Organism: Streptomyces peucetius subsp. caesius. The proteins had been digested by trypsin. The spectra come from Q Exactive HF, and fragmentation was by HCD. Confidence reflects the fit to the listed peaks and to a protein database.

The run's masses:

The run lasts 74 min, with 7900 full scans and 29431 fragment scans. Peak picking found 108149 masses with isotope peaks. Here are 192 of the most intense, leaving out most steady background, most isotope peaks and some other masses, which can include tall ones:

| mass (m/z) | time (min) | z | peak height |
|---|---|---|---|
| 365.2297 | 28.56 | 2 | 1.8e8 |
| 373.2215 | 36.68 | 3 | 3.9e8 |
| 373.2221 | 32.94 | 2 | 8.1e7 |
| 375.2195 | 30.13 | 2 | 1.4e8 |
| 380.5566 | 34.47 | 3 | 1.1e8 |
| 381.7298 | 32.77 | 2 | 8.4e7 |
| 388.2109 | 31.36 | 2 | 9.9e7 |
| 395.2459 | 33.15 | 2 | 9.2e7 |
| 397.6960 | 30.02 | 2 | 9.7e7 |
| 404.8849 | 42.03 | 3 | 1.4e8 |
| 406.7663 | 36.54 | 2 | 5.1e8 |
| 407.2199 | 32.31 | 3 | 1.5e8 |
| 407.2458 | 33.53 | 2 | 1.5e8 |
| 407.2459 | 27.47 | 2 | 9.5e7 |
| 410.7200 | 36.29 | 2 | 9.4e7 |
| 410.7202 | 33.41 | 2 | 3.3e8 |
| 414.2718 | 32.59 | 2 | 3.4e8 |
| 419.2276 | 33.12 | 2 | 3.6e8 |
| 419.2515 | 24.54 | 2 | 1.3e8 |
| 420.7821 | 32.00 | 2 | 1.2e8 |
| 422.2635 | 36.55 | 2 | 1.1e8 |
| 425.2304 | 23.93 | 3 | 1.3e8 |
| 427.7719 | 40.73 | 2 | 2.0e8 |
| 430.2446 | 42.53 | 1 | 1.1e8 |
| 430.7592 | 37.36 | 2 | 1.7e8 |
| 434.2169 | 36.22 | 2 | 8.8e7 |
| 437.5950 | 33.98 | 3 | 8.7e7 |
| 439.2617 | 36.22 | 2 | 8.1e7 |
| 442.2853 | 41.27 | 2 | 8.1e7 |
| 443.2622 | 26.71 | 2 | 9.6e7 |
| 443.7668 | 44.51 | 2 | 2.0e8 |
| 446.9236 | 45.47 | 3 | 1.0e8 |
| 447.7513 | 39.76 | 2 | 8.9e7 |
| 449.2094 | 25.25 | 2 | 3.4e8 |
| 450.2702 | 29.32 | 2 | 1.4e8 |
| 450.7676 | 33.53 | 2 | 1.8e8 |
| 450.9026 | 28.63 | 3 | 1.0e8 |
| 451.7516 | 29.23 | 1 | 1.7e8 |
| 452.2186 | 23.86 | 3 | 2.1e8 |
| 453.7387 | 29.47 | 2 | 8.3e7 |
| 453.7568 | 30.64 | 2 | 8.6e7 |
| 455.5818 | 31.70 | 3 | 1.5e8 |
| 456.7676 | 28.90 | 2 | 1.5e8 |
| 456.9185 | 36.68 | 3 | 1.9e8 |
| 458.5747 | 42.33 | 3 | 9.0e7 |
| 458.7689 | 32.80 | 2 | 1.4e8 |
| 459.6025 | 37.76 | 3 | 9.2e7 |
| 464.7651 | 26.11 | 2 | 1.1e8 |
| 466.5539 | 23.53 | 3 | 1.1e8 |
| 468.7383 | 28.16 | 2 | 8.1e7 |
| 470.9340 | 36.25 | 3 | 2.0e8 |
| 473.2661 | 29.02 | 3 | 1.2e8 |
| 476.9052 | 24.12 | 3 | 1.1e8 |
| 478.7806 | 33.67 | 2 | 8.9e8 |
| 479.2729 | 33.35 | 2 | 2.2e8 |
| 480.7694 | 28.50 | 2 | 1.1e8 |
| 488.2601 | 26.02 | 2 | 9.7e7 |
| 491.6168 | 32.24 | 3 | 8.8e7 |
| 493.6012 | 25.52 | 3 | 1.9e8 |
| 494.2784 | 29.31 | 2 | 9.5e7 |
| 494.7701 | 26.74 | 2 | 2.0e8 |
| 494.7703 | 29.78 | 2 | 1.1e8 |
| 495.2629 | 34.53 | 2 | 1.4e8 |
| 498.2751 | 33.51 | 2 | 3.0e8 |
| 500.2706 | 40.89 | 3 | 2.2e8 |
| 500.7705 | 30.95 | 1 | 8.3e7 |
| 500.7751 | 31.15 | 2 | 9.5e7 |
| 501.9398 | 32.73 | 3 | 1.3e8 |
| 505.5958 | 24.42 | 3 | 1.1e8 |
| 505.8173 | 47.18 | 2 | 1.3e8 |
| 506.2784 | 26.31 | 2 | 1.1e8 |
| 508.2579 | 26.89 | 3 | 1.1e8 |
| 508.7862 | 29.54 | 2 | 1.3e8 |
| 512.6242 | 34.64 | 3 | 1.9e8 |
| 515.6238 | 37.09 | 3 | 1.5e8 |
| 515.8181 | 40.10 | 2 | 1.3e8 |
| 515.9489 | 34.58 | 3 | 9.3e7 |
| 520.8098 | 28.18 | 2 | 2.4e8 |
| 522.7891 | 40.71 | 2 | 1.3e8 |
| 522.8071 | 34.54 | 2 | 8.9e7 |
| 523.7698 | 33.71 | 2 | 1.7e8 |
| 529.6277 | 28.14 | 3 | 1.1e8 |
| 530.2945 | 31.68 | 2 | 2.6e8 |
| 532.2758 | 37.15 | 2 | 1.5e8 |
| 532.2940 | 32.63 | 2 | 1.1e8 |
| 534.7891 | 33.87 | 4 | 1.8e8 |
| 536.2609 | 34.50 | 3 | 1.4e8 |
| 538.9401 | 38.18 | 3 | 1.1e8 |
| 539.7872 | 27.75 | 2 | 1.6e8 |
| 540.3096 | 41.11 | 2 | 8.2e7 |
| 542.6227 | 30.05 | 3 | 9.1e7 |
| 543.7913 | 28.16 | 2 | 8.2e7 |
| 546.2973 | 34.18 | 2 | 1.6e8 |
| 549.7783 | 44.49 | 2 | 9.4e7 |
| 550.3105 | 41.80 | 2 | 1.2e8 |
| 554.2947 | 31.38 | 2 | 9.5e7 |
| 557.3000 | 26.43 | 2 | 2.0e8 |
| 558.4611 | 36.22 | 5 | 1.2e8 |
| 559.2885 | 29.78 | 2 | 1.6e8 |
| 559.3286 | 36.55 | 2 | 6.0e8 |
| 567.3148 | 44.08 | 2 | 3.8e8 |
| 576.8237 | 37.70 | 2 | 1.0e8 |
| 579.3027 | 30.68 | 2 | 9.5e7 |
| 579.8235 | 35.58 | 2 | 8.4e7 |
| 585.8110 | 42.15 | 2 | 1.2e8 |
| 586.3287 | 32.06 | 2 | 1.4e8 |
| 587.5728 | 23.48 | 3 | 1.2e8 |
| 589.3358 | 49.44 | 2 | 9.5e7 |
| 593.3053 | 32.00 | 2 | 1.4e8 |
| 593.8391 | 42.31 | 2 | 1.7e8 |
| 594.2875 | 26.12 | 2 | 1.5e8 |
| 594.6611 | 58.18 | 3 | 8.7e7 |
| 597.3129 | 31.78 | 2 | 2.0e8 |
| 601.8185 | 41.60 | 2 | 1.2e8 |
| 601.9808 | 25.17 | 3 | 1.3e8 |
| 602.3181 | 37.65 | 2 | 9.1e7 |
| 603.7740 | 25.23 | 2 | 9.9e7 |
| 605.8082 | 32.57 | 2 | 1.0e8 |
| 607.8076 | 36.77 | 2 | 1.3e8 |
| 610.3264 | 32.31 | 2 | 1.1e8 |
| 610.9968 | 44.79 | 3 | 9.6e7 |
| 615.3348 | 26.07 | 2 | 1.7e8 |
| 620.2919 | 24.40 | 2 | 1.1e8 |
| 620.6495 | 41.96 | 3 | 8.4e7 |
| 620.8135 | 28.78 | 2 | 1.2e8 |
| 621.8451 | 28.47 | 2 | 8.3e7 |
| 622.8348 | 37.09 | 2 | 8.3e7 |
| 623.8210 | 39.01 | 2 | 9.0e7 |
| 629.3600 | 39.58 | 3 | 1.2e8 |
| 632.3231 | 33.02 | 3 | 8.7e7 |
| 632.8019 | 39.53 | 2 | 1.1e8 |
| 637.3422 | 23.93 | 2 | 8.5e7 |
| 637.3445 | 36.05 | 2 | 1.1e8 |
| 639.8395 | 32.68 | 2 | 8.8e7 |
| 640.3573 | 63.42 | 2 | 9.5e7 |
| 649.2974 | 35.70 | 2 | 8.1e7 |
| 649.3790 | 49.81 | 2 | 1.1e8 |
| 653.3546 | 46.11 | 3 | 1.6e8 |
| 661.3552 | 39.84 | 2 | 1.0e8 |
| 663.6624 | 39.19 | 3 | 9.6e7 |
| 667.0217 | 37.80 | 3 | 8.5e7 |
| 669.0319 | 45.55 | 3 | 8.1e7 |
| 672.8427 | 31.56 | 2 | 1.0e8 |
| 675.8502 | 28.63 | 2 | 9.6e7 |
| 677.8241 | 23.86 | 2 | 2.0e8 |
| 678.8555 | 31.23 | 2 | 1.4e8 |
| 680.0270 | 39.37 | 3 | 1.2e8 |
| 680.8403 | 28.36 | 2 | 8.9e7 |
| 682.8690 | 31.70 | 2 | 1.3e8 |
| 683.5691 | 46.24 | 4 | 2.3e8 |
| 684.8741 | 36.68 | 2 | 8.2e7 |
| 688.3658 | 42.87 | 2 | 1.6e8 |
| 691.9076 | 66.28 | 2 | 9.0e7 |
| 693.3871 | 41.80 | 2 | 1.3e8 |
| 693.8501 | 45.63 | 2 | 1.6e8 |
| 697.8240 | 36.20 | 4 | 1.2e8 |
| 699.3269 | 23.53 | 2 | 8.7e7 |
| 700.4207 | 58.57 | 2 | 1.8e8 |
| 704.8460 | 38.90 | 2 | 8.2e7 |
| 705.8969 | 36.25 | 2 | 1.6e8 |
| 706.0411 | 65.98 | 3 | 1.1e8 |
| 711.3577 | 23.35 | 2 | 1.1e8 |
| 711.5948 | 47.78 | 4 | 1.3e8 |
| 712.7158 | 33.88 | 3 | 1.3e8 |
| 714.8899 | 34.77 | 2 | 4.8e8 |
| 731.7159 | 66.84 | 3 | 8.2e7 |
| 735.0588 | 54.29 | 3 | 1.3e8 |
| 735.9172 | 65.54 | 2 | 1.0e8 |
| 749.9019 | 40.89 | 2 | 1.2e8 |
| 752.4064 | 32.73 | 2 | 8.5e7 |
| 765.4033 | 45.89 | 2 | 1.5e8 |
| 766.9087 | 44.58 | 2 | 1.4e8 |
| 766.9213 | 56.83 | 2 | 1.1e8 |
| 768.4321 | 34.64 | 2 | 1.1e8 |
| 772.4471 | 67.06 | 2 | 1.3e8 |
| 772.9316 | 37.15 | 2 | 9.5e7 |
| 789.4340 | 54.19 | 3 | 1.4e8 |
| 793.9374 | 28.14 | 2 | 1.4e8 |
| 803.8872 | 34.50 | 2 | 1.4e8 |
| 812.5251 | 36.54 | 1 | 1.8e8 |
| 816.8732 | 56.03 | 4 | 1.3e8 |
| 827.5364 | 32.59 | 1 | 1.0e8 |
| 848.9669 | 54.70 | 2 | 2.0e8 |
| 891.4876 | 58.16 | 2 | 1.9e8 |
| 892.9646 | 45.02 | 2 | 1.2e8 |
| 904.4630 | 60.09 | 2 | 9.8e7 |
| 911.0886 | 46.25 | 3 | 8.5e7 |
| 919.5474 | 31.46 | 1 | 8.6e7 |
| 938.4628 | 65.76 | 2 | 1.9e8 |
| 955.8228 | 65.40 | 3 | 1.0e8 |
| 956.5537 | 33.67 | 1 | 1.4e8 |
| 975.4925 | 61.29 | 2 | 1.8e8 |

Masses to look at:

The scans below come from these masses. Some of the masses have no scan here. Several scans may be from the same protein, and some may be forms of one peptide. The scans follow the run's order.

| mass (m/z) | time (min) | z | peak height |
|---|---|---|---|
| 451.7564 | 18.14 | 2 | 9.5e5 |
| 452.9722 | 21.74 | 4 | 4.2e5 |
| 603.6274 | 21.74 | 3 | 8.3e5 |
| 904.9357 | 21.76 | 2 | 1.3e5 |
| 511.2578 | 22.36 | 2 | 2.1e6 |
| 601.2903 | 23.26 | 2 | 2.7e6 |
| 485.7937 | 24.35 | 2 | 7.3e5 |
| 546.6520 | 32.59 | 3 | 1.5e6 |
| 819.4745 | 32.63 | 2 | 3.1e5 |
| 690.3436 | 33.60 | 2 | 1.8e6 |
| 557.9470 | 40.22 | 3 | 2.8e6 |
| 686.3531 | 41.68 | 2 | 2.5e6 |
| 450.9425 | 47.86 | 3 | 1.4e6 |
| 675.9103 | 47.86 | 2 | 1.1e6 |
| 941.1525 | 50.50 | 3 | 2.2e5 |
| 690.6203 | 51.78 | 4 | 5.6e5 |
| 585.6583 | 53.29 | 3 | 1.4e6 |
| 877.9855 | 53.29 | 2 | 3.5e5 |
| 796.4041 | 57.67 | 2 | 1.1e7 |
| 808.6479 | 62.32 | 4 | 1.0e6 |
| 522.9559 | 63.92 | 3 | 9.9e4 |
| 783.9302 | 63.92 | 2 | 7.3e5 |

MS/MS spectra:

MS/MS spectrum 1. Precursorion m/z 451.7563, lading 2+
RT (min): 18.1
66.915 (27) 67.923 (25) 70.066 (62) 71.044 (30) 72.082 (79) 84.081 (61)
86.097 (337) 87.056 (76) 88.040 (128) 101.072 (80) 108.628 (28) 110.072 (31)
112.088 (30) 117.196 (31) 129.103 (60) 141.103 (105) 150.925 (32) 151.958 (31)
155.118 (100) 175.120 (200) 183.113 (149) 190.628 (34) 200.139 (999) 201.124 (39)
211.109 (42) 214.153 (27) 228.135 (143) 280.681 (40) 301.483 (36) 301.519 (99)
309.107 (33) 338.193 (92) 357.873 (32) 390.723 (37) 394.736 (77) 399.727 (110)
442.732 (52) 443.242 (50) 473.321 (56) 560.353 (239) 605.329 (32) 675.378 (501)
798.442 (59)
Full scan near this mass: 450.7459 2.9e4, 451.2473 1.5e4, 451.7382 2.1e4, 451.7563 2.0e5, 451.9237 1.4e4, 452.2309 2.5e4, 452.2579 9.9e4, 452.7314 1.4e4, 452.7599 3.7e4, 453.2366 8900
Possible sequences:
- NIDSAVKR: 98%
Peak labels: {"V immonium": 72.082, "K-NH3 immonium": 84.081, "L/I immonium": 86.097, "a1": 87.056, "D immonium": 88.040, "R-NH3 immonium": 112.088, "y1": 175.120, "a2": 200.139, "b2-NH3": 211.109, "b2": 228.135, "y5(2+)": 280.681, "y6(2+)": 338.193, "y7(2+)": 394.736, "p-NH3(2+)": 443.242, "y4": 473.321, "y5": 560.353, "y6": 675.378}

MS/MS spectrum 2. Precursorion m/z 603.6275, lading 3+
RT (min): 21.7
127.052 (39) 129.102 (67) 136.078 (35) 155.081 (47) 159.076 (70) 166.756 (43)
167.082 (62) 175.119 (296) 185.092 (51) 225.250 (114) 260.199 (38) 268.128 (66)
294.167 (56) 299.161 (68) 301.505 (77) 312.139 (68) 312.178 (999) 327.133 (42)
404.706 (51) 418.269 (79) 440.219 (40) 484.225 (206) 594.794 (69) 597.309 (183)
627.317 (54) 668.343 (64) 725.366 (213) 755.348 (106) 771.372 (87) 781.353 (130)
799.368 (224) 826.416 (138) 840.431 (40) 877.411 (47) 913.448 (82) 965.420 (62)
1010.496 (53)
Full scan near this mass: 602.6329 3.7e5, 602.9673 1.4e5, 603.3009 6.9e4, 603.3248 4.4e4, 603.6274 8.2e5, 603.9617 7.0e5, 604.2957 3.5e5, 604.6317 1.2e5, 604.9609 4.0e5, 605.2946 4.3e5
Possible sequences:
- GN[+0.9840]GGRPTGTPSTGALGDHR: 90%
Peak labels: {"int. TG": 159.076, "int. PS-H2O": 167.082, "y1": 175.119, "int. PS": 185.092, "y2-H2O": 294.167, "y5(2+)": 299.161, "y2": 312.178, "y8-H2O(2+)": 404.706, "y4": 484.225, "y5": 597.309, "y6": 668.343, "y7": 725.366, "a9": 771.372, "b9-H2O": 781.353, "b9": 799.368, "y8": 826.416, "y9": 913.448, "y10": 1010.496}

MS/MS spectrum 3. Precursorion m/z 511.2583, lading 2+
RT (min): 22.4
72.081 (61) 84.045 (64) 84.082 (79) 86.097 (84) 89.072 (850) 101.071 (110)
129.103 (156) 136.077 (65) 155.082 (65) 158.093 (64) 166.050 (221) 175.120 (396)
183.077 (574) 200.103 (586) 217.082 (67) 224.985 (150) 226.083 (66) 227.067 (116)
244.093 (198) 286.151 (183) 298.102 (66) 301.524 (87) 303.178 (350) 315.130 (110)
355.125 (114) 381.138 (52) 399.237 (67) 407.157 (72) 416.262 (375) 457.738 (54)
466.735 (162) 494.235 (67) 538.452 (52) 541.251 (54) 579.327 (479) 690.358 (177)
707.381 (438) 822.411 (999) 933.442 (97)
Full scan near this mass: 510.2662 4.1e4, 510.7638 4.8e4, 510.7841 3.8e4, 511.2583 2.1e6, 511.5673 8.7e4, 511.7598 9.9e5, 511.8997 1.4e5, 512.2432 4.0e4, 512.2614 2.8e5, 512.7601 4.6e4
Possible sequences:
- AQDQYLQR: 99%
Peak labels: {"Q-NH3 immonium": 84.045, "L/I immonium": 86.097, "Q immonium": 101.071, "Y immonium": 136.077, "y1-NH3": 158.093, "y1": 175.120, "b2-NH3": 183.077, "b2": 200.103, "int. QD": 244.093, "y2-NH3": 286.151, "b3-NH3": 298.102, "y2": 303.178, "b3": 315.130, "y3-NH3": 399.237, "int. DQY": 407.157, "y3": 416.262, "y7-H2O(2+)": 466.735, "y4": 579.327, "y5-NH3": 690.358, "y5": 707.381, "y6": 822.411, "y7-NH3": 933.442}

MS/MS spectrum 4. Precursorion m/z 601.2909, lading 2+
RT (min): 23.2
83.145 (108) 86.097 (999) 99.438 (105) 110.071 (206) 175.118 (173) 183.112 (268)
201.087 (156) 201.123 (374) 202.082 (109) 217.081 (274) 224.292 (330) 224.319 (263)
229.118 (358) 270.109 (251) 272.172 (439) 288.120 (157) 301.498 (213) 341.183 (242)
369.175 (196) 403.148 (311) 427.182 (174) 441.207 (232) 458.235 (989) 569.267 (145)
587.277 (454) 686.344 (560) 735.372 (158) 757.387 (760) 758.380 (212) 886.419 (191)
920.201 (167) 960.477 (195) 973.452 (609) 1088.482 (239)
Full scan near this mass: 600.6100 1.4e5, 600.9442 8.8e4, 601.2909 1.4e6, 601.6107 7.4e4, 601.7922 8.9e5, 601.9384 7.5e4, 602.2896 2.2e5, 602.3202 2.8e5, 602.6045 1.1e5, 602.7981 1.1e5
Possible sequences:
- IDSEAVEPARD: 99%
Peak labels: {"L/I immonium": 86.097, "int. EA": 201.087, "a2": 201.123, "int. SE": 217.081, "b2": 229.118, "int. SEA-H2O": 270.109, "int. SEA": 288.120, "int. DSEA": 403.148, "b4-H2O": 427.182, "y4-NH3": 441.207, "y4": 458.235, "y5-H2O": 569.267, "y5": 587.277, "y6": 686.344, "y7": 757.387, "y8": 886.419, "y9": 973.452, "y10": 1088.482}

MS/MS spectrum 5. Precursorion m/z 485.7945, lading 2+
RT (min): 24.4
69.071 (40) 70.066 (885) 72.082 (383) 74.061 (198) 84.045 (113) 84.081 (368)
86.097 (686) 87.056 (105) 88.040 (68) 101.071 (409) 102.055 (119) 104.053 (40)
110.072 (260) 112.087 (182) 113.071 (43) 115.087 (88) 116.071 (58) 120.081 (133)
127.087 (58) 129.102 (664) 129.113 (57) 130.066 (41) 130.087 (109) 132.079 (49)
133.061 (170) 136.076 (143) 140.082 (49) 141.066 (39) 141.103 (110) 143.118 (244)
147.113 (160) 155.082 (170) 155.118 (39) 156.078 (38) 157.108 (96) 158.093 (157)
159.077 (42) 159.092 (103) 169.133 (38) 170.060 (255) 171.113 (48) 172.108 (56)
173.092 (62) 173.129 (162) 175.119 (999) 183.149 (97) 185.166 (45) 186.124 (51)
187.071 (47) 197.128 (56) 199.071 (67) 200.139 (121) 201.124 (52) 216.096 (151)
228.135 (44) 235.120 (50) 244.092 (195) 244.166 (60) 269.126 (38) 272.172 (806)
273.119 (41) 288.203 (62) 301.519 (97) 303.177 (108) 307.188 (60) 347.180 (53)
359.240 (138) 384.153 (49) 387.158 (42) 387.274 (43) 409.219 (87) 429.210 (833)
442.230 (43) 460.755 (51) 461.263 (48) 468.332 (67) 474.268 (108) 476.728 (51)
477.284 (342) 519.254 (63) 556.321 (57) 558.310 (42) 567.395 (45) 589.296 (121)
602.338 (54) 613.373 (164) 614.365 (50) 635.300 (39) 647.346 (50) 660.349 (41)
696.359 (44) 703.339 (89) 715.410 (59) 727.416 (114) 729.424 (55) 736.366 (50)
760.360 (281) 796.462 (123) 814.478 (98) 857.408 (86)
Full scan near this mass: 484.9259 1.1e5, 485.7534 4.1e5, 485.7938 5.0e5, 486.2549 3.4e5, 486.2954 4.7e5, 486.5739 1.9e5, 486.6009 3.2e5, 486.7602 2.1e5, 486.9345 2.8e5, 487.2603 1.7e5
Possible sequences:
- RVLVVGGDR: 75%
- other: 25%
Peak labels: {"V immonium": 72.082, "L/I immonium": 86.097, "D immonium": 88.040, "R-NH3 immonium": 112.087, "a1": 129.113, "y1-H2O": 157.108, "y1-NH3": 158.093, "y1": 175.119, "y2-NH3": 273.119, "y4-NH3": 387.158, "b4": 468.332, "p-NH3(2+)": 477.284, "b5": 567.395, "y7": 715.410, "b8": 796.462, "y8": 814.478}

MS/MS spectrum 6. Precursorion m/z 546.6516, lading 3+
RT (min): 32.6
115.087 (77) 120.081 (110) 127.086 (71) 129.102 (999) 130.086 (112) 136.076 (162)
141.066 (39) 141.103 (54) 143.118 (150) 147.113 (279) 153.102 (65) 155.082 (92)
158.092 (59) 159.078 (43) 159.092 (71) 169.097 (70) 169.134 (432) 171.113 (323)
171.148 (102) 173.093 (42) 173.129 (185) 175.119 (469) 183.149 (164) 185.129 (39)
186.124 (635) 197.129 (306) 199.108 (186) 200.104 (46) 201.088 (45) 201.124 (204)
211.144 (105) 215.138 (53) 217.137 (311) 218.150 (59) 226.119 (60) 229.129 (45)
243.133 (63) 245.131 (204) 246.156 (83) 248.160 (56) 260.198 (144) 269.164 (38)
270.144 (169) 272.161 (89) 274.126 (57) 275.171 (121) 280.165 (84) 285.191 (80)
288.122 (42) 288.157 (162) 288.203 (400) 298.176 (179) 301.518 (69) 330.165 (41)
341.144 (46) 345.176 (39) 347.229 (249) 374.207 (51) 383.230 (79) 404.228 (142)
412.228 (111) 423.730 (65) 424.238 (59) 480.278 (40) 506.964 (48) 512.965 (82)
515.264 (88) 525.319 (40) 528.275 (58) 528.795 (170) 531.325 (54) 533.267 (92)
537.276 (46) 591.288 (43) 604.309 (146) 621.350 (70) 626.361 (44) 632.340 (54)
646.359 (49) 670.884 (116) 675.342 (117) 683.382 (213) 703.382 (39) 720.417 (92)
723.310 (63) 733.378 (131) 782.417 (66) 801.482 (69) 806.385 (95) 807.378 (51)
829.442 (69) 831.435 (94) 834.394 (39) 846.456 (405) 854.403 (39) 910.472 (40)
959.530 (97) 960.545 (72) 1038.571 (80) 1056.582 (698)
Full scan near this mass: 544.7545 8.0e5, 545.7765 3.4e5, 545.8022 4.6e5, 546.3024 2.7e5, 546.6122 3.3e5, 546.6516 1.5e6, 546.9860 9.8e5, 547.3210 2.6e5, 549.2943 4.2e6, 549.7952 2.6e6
Possible sequences:
- TPVVGKPLYGTLHGAK: 99%
Peak labels: {"y1-H2O": 129.102, "y1-NH3": 130.086, "Y immonium": 136.076, "y1": 147.113, "a2": 171.113, "b2": 199.108, "y2-NH3": 201.124, "y2": 218.150, "int. GTL": 272.161, "y3": 275.171, "b3-H2O": 280.165, "int. VGK": 285.191, "b3": 298.176, "int. PLY": 374.207, "y4": 412.228, "y8(2+)": 423.730, "y15(3+)": 512.965, "y5": 525.319, "y10(2+)": 528.795, "y12(2+)": 621.350, "y6": 626.361, "y13(2+)": 670.884, "y7": 683.382, "y14(2+)": 720.417, "y8": 846.456, "y9": 959.530, "y10-H2O": 1038.571, "y10": 1056.582}

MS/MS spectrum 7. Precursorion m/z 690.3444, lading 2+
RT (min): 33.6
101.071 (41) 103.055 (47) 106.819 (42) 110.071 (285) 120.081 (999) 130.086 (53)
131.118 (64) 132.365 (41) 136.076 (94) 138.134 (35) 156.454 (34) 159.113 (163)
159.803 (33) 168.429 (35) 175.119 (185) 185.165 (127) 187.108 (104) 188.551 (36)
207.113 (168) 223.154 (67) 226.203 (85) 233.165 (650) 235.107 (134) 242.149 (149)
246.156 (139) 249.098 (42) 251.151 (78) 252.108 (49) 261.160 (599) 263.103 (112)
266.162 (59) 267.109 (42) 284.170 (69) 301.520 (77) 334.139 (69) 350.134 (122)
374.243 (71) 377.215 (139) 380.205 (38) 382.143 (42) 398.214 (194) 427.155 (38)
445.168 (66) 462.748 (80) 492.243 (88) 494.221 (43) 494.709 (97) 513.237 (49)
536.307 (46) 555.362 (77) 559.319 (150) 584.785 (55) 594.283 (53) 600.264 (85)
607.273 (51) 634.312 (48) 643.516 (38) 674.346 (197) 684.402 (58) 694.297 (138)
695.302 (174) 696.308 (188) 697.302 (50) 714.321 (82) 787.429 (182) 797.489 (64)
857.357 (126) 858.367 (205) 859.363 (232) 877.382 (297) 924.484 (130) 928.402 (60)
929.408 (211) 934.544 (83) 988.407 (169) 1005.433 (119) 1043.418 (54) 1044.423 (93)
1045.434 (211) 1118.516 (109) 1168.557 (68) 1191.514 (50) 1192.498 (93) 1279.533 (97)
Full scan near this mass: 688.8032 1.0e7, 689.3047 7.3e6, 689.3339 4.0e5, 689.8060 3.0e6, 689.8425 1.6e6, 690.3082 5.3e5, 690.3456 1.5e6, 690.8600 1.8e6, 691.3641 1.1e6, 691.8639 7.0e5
Possible sequences:
- LFIQYNSDGGHK picked at isotope +1: 99%
Peak labels: {"Q immonium": 101.071, "H immonium": 110.071, "F immonium": 120.081, "y1-NH3": 130.086, "Y immonium": 136.076, "a2": 233.165, "int. IQ": 242.149, "int. GGH": 252.108, "b2": 261.160, "y2-H2O": 266.162, "y2": 284.170, "b3": 374.243, "y4-H2O": 380.205, "y4": 398.214, "y9-H2O(2+)": 494.221, "y9-NH3(2+)": 494.709, "y5": 513.237, "y6": 600.264, "y7-H2O": 696.308, "y7": 714.321, "y8-H2O": 859.363, "y8": 877.382, "y9-NH3": 988.407, "y9": 1005.433, "y10": 1118.516}

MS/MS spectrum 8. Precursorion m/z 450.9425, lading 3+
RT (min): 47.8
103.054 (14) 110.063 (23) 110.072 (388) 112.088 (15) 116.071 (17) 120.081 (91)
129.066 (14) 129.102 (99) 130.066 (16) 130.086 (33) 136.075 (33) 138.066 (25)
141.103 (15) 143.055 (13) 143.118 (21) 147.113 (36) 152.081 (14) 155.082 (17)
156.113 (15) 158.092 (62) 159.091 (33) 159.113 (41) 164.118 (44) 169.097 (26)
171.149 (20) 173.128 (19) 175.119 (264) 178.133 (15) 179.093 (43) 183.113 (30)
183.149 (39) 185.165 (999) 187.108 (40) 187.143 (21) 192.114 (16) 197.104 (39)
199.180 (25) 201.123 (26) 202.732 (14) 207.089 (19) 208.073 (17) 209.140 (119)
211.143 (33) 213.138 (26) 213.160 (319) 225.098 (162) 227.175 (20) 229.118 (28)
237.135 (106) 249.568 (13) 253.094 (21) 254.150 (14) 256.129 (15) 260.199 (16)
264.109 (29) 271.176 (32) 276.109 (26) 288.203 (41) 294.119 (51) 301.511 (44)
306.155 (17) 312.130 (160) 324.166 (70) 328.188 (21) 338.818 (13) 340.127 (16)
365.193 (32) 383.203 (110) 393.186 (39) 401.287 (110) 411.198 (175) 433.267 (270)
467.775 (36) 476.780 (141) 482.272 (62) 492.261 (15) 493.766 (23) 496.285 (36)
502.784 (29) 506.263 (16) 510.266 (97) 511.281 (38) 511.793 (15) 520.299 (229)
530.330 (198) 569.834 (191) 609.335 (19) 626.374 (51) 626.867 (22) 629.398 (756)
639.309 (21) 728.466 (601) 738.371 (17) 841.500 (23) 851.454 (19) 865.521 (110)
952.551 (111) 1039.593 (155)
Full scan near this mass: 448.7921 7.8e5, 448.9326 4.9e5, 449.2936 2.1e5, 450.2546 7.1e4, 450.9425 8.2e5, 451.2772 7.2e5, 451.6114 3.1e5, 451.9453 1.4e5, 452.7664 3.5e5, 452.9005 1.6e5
Possible sequences:
- VLVSSHVVELLR: 99%
Peak labels: {"H immonium": 110.072, "R-NH3 immonium": 112.088, "y1-NH3": 158.092, "int. VS-CO": 159.113, "int. VS-H2O": 169.097, "y1": 175.119, "a2": 185.165, "int. VS": 187.108, "int. SH-CO": 197.104, "int. LL-CO": 199.180, "int. VE-CO": 201.123, "int. SH-H2O": 207.089, "int. HV-CO": 209.140, "b2": 213.160, "int. SH": 225.098, "int. LL": 227.175, "int. VE": 229.118, "int. HV": 237.135, "y2-NH3": 271.176, "y2": 288.203, "int. SSH-H2O": 294.119, "int. SHV-H2O": 306.155, "int. SSH": 312.130, "int. SHV": 324.166, "int. VVE": 328.188, "y3": 401.287, "int. VSSH": 411.198, "y7(2+)": 433.267, "y8-H2O(2+)": 467.775, "y8(2+)": 476.780, "y9(2+)": 520.299, "y4": 530.330, "y10(2+)": 569.834, "y11(2+)": 626.374, "y5": 629.398, "y6": 728.466, "y7": 865.521, "y8": 952.551, "y9": 1039.593}

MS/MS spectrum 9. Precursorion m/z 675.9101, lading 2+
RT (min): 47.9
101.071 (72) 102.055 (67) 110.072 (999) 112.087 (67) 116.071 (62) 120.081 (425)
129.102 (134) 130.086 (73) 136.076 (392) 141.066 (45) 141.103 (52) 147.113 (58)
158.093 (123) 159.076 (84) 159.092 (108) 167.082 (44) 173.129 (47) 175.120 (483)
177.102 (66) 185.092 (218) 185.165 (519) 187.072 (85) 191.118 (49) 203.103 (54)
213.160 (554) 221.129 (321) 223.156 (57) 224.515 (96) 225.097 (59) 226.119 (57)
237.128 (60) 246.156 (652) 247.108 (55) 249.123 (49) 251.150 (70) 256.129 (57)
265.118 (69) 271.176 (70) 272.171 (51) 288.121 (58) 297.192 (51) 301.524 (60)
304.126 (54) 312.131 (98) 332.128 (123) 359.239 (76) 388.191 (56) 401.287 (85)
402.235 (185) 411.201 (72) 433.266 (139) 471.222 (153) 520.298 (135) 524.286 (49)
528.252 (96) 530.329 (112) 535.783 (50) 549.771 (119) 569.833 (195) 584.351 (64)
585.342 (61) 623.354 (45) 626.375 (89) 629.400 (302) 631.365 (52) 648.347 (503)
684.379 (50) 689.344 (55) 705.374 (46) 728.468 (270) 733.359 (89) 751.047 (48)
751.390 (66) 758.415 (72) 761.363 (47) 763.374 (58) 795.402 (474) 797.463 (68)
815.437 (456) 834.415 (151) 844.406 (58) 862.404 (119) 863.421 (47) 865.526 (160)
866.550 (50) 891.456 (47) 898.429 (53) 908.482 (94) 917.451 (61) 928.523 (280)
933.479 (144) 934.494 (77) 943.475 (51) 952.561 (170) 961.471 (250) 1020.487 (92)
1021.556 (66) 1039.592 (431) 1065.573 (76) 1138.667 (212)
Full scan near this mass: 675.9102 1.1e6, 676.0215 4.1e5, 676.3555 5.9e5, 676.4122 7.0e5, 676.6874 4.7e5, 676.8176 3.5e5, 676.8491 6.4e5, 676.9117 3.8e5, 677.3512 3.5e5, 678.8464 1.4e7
Same neutral mass as scan 8, at another charge and at about the same time. The peaks in common include that scan's y6, y7, y7(2+), y8, y9, y9(2+), y10(2+) and y11(2+).
Possible sequences:
- VLVSSHVVELLR: 99%
Peak labels: {"E immonium": 102.055, "H immonium": 110.072, "R-NH3 immonium": 112.087, "y1-NH3": 158.093, "y1": 175.120, "a2": 185.165, "b2": 213.160, "y2-NH3": 271.176, "int. SSH": 312.131, "y3": 401.287, "int. VSSH": 411.201, "y7(2+)": 433.266, "y9(2+)": 520.298, "y4": 530.329, "y10(2+)": 569.833, "b6": 623.354, "y11(2+)": 626.375, "y5": 629.400, "y6": 728.468, "y7": 865.526, "y8": 952.561, "y9": 1039.592, "y10": 1138.667}
Probably mixed in: IDDRFNTVHLGGLNLDAR [z=3] - y2 246.156, y7 758.415, b6 761.363, y8 815.437, b7 862.404, y9 928.523, b8 961.471

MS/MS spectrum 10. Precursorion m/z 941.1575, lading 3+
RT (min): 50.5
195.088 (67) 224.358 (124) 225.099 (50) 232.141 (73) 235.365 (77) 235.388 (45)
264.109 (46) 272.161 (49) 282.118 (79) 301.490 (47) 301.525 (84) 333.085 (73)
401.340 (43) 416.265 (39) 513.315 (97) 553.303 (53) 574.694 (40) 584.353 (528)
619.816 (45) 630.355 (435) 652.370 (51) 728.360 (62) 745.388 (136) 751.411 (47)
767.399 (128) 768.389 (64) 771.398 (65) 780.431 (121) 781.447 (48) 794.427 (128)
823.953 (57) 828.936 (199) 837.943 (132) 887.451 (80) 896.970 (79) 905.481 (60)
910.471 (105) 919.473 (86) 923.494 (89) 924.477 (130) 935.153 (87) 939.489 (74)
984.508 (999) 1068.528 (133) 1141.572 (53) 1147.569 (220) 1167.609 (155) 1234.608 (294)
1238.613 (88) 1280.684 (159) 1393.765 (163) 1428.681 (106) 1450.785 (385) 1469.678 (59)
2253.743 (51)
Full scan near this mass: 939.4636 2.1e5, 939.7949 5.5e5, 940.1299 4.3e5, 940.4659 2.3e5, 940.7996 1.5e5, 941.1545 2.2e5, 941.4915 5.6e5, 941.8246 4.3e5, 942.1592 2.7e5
Possible sequences:
- TGIAPERVDEVILGHSYPTSDAPAIGR: 99%
Peak labels: {"int. GH": 195.088, "int. HS": 225.099, "y2": 232.141, "int. GHS-H2O": 264.109, "b3": 272.161, "int. GHS": 282.118, "y4": 416.265, "y5": 513.315, "y6": 584.353, "y8-H2O": 768.389, "y15(2+)": 771.398, "b15(2+)": 794.427, "b16-H2O(2+)": 828.936, "b16(2+)": 837.943, "y9": 887.451, "b17-H2O(2+)": 910.471, "b17(2+)": 919.473, "p-H2O(3+)": 935.153, "b9": 939.489, "y10": 984.508, "b10": 1068.528, "y11": 1147.569, "b11": 1167.609, "y12": 1234.608, "b12": 1280.684, "b13": 1393.765, "y14": 1428.681, "b14": 1450.785}

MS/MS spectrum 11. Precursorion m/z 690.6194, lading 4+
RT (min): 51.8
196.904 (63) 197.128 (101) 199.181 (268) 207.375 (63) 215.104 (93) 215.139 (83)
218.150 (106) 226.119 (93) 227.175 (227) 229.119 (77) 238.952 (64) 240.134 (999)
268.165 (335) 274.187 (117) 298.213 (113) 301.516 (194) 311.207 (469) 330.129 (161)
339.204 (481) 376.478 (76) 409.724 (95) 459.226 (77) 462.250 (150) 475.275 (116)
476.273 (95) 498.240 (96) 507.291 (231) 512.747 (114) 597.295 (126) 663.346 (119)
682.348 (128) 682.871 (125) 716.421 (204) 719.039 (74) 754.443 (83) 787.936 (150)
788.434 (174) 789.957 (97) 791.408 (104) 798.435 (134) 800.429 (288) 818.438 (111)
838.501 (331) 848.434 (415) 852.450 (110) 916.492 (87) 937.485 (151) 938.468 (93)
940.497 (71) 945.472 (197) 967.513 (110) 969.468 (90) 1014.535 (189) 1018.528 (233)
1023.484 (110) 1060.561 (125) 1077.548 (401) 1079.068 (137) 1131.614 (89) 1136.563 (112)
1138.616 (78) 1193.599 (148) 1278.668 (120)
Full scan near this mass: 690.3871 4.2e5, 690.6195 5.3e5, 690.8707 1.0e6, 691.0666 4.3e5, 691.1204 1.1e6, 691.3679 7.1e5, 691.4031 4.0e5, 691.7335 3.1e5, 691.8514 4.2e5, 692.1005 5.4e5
Possible sequences:
- PAVPAAVPGAMERPHFIGIGGAGMSGIAK: 90%
Peak labels: {"y2": 218.150, "int. PGA": 226.119, "int. PAA": 240.134, "b3": 268.165, "int. AVPA": 339.204, "b6": 507.291, "y7": 663.346, "y9": 791.408, "y10": 848.434, "y12": 1018.528, "b23(2+)": 1077.548, "y13": 1131.614, "y14": 1278.668}

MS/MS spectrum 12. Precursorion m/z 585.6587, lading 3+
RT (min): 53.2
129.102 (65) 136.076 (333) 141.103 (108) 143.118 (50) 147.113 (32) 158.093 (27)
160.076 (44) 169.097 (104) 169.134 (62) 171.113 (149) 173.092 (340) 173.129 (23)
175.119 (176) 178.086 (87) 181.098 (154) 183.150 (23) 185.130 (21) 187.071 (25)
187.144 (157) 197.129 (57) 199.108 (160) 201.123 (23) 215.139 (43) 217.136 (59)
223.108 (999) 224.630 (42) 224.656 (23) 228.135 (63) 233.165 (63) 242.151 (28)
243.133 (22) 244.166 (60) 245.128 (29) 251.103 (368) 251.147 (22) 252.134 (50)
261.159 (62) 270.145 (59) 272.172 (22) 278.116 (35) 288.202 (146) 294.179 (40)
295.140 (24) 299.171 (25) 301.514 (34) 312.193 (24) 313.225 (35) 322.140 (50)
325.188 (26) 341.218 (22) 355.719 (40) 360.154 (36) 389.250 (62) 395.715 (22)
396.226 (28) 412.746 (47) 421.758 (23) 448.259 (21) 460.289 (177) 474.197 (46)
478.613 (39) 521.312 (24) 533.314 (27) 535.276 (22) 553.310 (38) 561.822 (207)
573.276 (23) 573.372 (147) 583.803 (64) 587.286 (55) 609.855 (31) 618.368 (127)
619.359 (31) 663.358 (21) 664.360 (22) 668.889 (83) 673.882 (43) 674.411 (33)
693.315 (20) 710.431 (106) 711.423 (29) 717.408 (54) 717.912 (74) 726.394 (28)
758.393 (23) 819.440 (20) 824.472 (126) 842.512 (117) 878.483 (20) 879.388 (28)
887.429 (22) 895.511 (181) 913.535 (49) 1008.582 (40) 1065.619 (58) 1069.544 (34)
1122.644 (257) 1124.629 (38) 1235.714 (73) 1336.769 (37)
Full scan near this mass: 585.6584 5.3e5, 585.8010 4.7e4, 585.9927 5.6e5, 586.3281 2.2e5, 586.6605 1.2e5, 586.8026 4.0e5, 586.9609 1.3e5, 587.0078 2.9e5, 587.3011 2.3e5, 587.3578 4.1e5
Possible sequences:
- SYAPTIGGLANHLATLR: 99%
Peak labels: {"Y immonium": 136.076, "int. AP-CO": 141.103, "int. IG-CO": 143.118, "y1-NH3": 158.093, "int. AP": 169.097, "int. IG": 171.113, "int. AT": 173.092, "y1": 175.119, "int. PT-H2O": 181.098, "int. LA": 185.130, "int. TI-CO": 187.144, "int. TI-H2O": 197.129, "int. PT": 199.108, "int. TI": 215.139, "a2": 223.108, "int. IGG": 228.135, "int. GLA": 242.151, "b2": 251.103, "int. APT-H2O": 252.134, "int. APT": 270.145, "y2": 288.202, "int. PTI-H2O": 294.179, "int. LAN": 299.171, "int. PTI": 312.193, "b3": 322.140, "int. IGGL": 341.218, "y6(2+)": 355.719, "y3": 389.250, "y7(2+)": 412.746, "y8(2+)": 448.259, "y4": 460.289, "y14(3+)": 478.613, "y10(2+)": 533.314, "y11-NH3(2+)": 553.310, "y11(2+)": 561.822, "y5": 573.372, "y12-NH3(2+)": 609.855, "y12(2+)": 618.368, "y13(2+)": 668.889, "y6": 710.431, "y14(2+)": 717.408, "y14(2+) isotope": 717.912, "y7": 824.472, "y8-NH3": 878.483, "y8": 895.511, "y10": 1065.619, "y11": 1122.644, "y12": 1235.714, "y13": 1336.769}

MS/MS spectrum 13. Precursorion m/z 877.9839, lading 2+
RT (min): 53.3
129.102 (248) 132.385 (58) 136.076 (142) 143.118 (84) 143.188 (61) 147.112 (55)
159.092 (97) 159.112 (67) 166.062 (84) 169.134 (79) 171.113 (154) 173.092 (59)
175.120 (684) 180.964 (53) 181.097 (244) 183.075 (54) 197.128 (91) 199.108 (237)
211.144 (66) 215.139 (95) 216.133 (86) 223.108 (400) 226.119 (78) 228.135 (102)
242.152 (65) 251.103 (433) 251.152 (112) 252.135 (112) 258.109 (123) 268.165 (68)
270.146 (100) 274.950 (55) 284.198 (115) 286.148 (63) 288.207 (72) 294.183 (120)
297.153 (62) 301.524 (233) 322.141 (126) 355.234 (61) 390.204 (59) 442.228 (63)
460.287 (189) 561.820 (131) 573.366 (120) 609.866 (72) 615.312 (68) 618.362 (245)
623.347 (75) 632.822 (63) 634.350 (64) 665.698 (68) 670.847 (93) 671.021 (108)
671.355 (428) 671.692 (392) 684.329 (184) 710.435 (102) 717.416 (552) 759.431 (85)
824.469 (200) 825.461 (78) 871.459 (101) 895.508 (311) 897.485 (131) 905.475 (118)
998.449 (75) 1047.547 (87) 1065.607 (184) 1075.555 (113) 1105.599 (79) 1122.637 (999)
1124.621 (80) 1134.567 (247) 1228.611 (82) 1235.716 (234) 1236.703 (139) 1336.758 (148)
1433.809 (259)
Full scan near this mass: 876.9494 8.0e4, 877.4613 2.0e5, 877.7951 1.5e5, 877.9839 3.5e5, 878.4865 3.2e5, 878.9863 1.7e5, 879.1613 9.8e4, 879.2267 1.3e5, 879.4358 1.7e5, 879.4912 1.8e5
Same neutral mass as scan 12, at another charge and at about the same time. The peaks in common include that scan's y8, y10, y11, y11(2+), y12, y12(2+), y13 and y14(2+).
Possible sequences:
- SYAPTIGGLANHLATLR: 99%
Peak labels: {"Y immonium": 136.076, "int. IG-CO": 143.118, "int. IG": 171.113, "int. AT": 173.092, "y1": 175.120, "int. PT-H2O": 181.097, "int. TI-H2O": 197.128, "int. PT": 199.108, "int. TI": 215.139, "a2": 223.108, "int. IGG": 228.135, "b2": 251.103, "int. HL": 251.152, "int. APT-H2O": 252.135, "int. APT": 270.146, "y2": 288.207, "b3": 322.141, "y4": 460.287, "y11(2+)": 561.820, "y5": 573.366, "b6-H2O": 615.312, "y12(2+)": 618.362, "y6": 710.435, "y14(2+)": 717.416, "y7": 824.469, "y16-H2O(2+)": 825.461, "y8": 895.508, "y10": 1065.607, "y11-NH3": 1105.599, "y11": 1122.637, "y12": 1235.716, "y13": 1336.758, "y14": 1433.809}

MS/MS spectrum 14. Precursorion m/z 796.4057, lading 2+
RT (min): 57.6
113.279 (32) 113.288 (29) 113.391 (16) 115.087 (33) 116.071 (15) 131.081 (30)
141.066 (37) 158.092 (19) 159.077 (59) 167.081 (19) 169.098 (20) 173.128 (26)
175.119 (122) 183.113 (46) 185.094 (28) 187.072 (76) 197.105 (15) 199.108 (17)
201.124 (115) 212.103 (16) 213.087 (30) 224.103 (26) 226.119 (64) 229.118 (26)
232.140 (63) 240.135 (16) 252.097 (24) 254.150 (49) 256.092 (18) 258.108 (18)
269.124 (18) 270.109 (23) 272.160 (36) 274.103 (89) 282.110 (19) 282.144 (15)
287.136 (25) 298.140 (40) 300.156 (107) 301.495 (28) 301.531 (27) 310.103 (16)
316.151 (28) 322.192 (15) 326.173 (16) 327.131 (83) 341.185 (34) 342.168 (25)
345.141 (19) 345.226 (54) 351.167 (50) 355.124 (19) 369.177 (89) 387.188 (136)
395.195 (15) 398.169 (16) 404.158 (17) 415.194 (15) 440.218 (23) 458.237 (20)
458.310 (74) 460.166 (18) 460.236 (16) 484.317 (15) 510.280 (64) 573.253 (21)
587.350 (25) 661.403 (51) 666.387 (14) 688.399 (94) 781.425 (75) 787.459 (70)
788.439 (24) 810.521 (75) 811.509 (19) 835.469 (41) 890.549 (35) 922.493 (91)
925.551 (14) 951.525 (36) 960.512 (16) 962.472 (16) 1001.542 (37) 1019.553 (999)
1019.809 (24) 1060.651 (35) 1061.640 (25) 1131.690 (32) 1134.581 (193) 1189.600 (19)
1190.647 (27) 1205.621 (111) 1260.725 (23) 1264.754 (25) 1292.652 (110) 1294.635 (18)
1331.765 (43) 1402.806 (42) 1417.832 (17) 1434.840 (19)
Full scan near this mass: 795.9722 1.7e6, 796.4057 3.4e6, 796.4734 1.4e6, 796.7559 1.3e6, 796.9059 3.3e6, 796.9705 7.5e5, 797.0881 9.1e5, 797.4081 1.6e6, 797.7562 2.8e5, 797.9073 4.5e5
Possible sequences:
- ADLSADPSFTELLGR: 99%
Peak labels: {"y1-NH3": 158.092, "a2": 159.077, "int. PS-H2O": 167.081, "int. LS-CO": 173.128, "y1": 175.119, "int. LS-H2O": 183.113, "int. PS": 185.094, "b2": 187.072, "int. LS": 201.124, "int. DP": 213.087, "int. DL": 229.118, "y2": 232.140, "int. SAD-H2O": 256.092, "a3": 272.160, "int. SAD": 274.103, "b3-H2O": 282.144, "int. DLS-H2O": 298.140, "b3": 300.156, "int. DLS": 316.151, "y3": 345.226, "b4-H2O": 369.177, "b4": 387.188, "b5-H2O": 440.218, "y4": 458.310, "y9(2+)": 510.280, "b6": 573.253, "y5": 587.350, "y6": 688.399, "y7": 835.469, "y8": 922.493, "y9-H2O": 1001.542, "y9": 1019.553, "y10": 1134.581, "y11": 1205.621, "y12": 1292.652}
Probably mixed in: RGLPLEDVAPAALLR [z=2] - b7 781.425, y8 810.521, y9 925.551, b9 951.525, b12 1190.647, y14 1434.840

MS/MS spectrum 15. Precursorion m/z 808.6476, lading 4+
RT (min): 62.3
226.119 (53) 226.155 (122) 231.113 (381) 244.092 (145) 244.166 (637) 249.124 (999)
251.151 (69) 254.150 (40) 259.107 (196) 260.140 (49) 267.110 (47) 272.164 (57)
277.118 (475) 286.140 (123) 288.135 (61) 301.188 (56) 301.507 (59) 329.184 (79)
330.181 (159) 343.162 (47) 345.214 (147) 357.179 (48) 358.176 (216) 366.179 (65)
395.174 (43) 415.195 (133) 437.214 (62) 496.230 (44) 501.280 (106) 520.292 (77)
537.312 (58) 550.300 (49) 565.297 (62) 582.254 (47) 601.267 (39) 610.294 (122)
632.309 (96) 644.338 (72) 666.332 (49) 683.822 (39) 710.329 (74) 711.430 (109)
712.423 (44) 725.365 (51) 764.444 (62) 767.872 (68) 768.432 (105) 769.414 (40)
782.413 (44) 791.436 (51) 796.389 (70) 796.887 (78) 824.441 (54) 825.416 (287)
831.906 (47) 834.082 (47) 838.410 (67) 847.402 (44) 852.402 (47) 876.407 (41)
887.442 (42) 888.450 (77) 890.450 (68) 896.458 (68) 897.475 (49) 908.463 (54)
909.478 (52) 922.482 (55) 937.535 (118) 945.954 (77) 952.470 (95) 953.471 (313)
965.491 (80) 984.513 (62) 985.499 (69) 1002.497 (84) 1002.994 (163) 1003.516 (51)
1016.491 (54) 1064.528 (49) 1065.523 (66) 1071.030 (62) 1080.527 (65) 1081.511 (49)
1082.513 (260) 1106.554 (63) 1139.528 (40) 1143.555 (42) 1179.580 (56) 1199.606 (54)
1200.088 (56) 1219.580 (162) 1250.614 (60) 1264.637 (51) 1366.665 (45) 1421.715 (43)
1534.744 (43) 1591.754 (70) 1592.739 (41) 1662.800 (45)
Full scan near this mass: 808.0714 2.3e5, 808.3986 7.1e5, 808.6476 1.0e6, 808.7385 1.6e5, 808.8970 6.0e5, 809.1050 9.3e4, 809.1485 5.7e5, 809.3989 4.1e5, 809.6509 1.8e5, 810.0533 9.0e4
Possible sequences: unknown

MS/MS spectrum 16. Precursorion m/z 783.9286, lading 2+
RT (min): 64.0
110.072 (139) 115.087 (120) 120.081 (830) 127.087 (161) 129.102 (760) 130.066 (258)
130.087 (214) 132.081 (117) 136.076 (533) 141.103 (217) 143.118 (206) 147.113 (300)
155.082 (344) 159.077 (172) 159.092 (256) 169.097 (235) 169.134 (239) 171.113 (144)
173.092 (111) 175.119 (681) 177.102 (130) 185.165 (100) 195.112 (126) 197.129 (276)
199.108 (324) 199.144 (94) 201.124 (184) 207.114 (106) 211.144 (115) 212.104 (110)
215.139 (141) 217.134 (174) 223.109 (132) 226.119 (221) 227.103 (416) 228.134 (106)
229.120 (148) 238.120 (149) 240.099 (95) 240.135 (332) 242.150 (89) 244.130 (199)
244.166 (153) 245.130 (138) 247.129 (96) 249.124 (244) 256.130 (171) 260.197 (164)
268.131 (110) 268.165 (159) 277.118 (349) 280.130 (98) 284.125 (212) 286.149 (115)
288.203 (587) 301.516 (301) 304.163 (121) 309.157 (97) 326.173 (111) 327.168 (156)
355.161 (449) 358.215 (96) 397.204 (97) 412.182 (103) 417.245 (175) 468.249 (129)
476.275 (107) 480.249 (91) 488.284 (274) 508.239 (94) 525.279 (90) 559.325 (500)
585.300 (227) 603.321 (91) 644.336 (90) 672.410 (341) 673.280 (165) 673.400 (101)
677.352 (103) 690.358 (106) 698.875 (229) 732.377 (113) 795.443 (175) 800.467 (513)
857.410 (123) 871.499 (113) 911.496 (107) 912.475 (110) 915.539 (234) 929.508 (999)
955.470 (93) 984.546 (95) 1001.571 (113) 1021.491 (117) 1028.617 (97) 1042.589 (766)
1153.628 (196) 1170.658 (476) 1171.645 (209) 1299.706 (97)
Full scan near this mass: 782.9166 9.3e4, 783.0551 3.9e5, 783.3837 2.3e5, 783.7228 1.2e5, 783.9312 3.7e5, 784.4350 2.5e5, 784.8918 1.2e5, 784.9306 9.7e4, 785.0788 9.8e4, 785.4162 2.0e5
Possible sequences:
- LGPEQLEQLAAEIR: 99%
Peak labels: {"a2": 143.118, "b2": 171.113, "y1": 175.119, "b3": 268.165, "int. GPE": 284.125, "y2": 288.203, "int. PEQ": 355.161, "b4": 397.204, "int. GPEQ": 412.182, "y3": 417.245, "int. PEQL": 468.249, "y4": 488.284, "b5-NH3": 508.239, "y5": 559.325, "y6": 672.410, "y12-NH3(2+)": 690.358, "y12(2+)": 698.875, "y7": 800.467, "y8-H2O": 911.496, "y8-NH3": 912.475, "y8": 929.508, "y9": 1042.589, "y10-NH3": 1153.628, "y10": 1170.658, "y11": 1299.706}

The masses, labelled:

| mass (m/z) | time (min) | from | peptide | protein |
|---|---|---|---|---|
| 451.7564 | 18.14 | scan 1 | NIDSAVKR | - |
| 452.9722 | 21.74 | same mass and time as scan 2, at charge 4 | GN[+0.9840]GGRPTGTPSTGALGDHR | - |
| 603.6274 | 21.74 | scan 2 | GN[+0.9840]GGRPTGTPSTGALGDHR | - |
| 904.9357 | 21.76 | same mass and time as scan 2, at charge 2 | GN[+0.9840]GGRPTGTPSTGALGDHR | - |
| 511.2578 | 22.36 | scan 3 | AQDQYLQR | yidC |
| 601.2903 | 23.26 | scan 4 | IDSEAVEPARD | dxs |
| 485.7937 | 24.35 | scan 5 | RVLVVGGDR (uncertain) | - |
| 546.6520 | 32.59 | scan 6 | TPVVGKPLYGTLHGAK | dxs |
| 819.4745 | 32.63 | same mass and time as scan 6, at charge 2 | TPVVGKPLYGTLHGAK | dxs |
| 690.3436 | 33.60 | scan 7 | LFIQYNSDGGHK picked at isotope +1 | - |
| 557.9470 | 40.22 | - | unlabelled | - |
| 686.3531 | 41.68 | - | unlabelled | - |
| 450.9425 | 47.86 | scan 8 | VLVSSHVVELLR | - |
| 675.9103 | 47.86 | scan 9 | VLVSSHVVELLR | - |
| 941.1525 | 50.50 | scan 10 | TGIAPERVDEVILGHSYPTSDAPAIGR | - |
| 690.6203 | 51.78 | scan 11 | PAVPAAVPGAMERPHFIGIGGAGMSGIAK | - |
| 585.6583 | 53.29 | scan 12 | SYAPTIGGLANHLATLR | dxs |
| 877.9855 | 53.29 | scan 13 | SYAPTIGGLANHLATLR | dxs |
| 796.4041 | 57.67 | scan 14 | ADLSADPSFTELLGR | - |
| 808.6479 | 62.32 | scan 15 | unlabelled | - |
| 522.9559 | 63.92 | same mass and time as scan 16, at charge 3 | LGPEQLEQLAAEIR | dxs |
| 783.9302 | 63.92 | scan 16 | LGPEQLEQLAAEIR | dxs |

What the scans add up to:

- Scans 4, 6, 12, 13 and 16: 4 peptides of 1-deoxy-D-xylulose-5-phosphate synthase (dxs, A0ABY6ILQ8). These scans cover residues 14-27, 175-191, 210-225 and 625-635 of its 635 residues.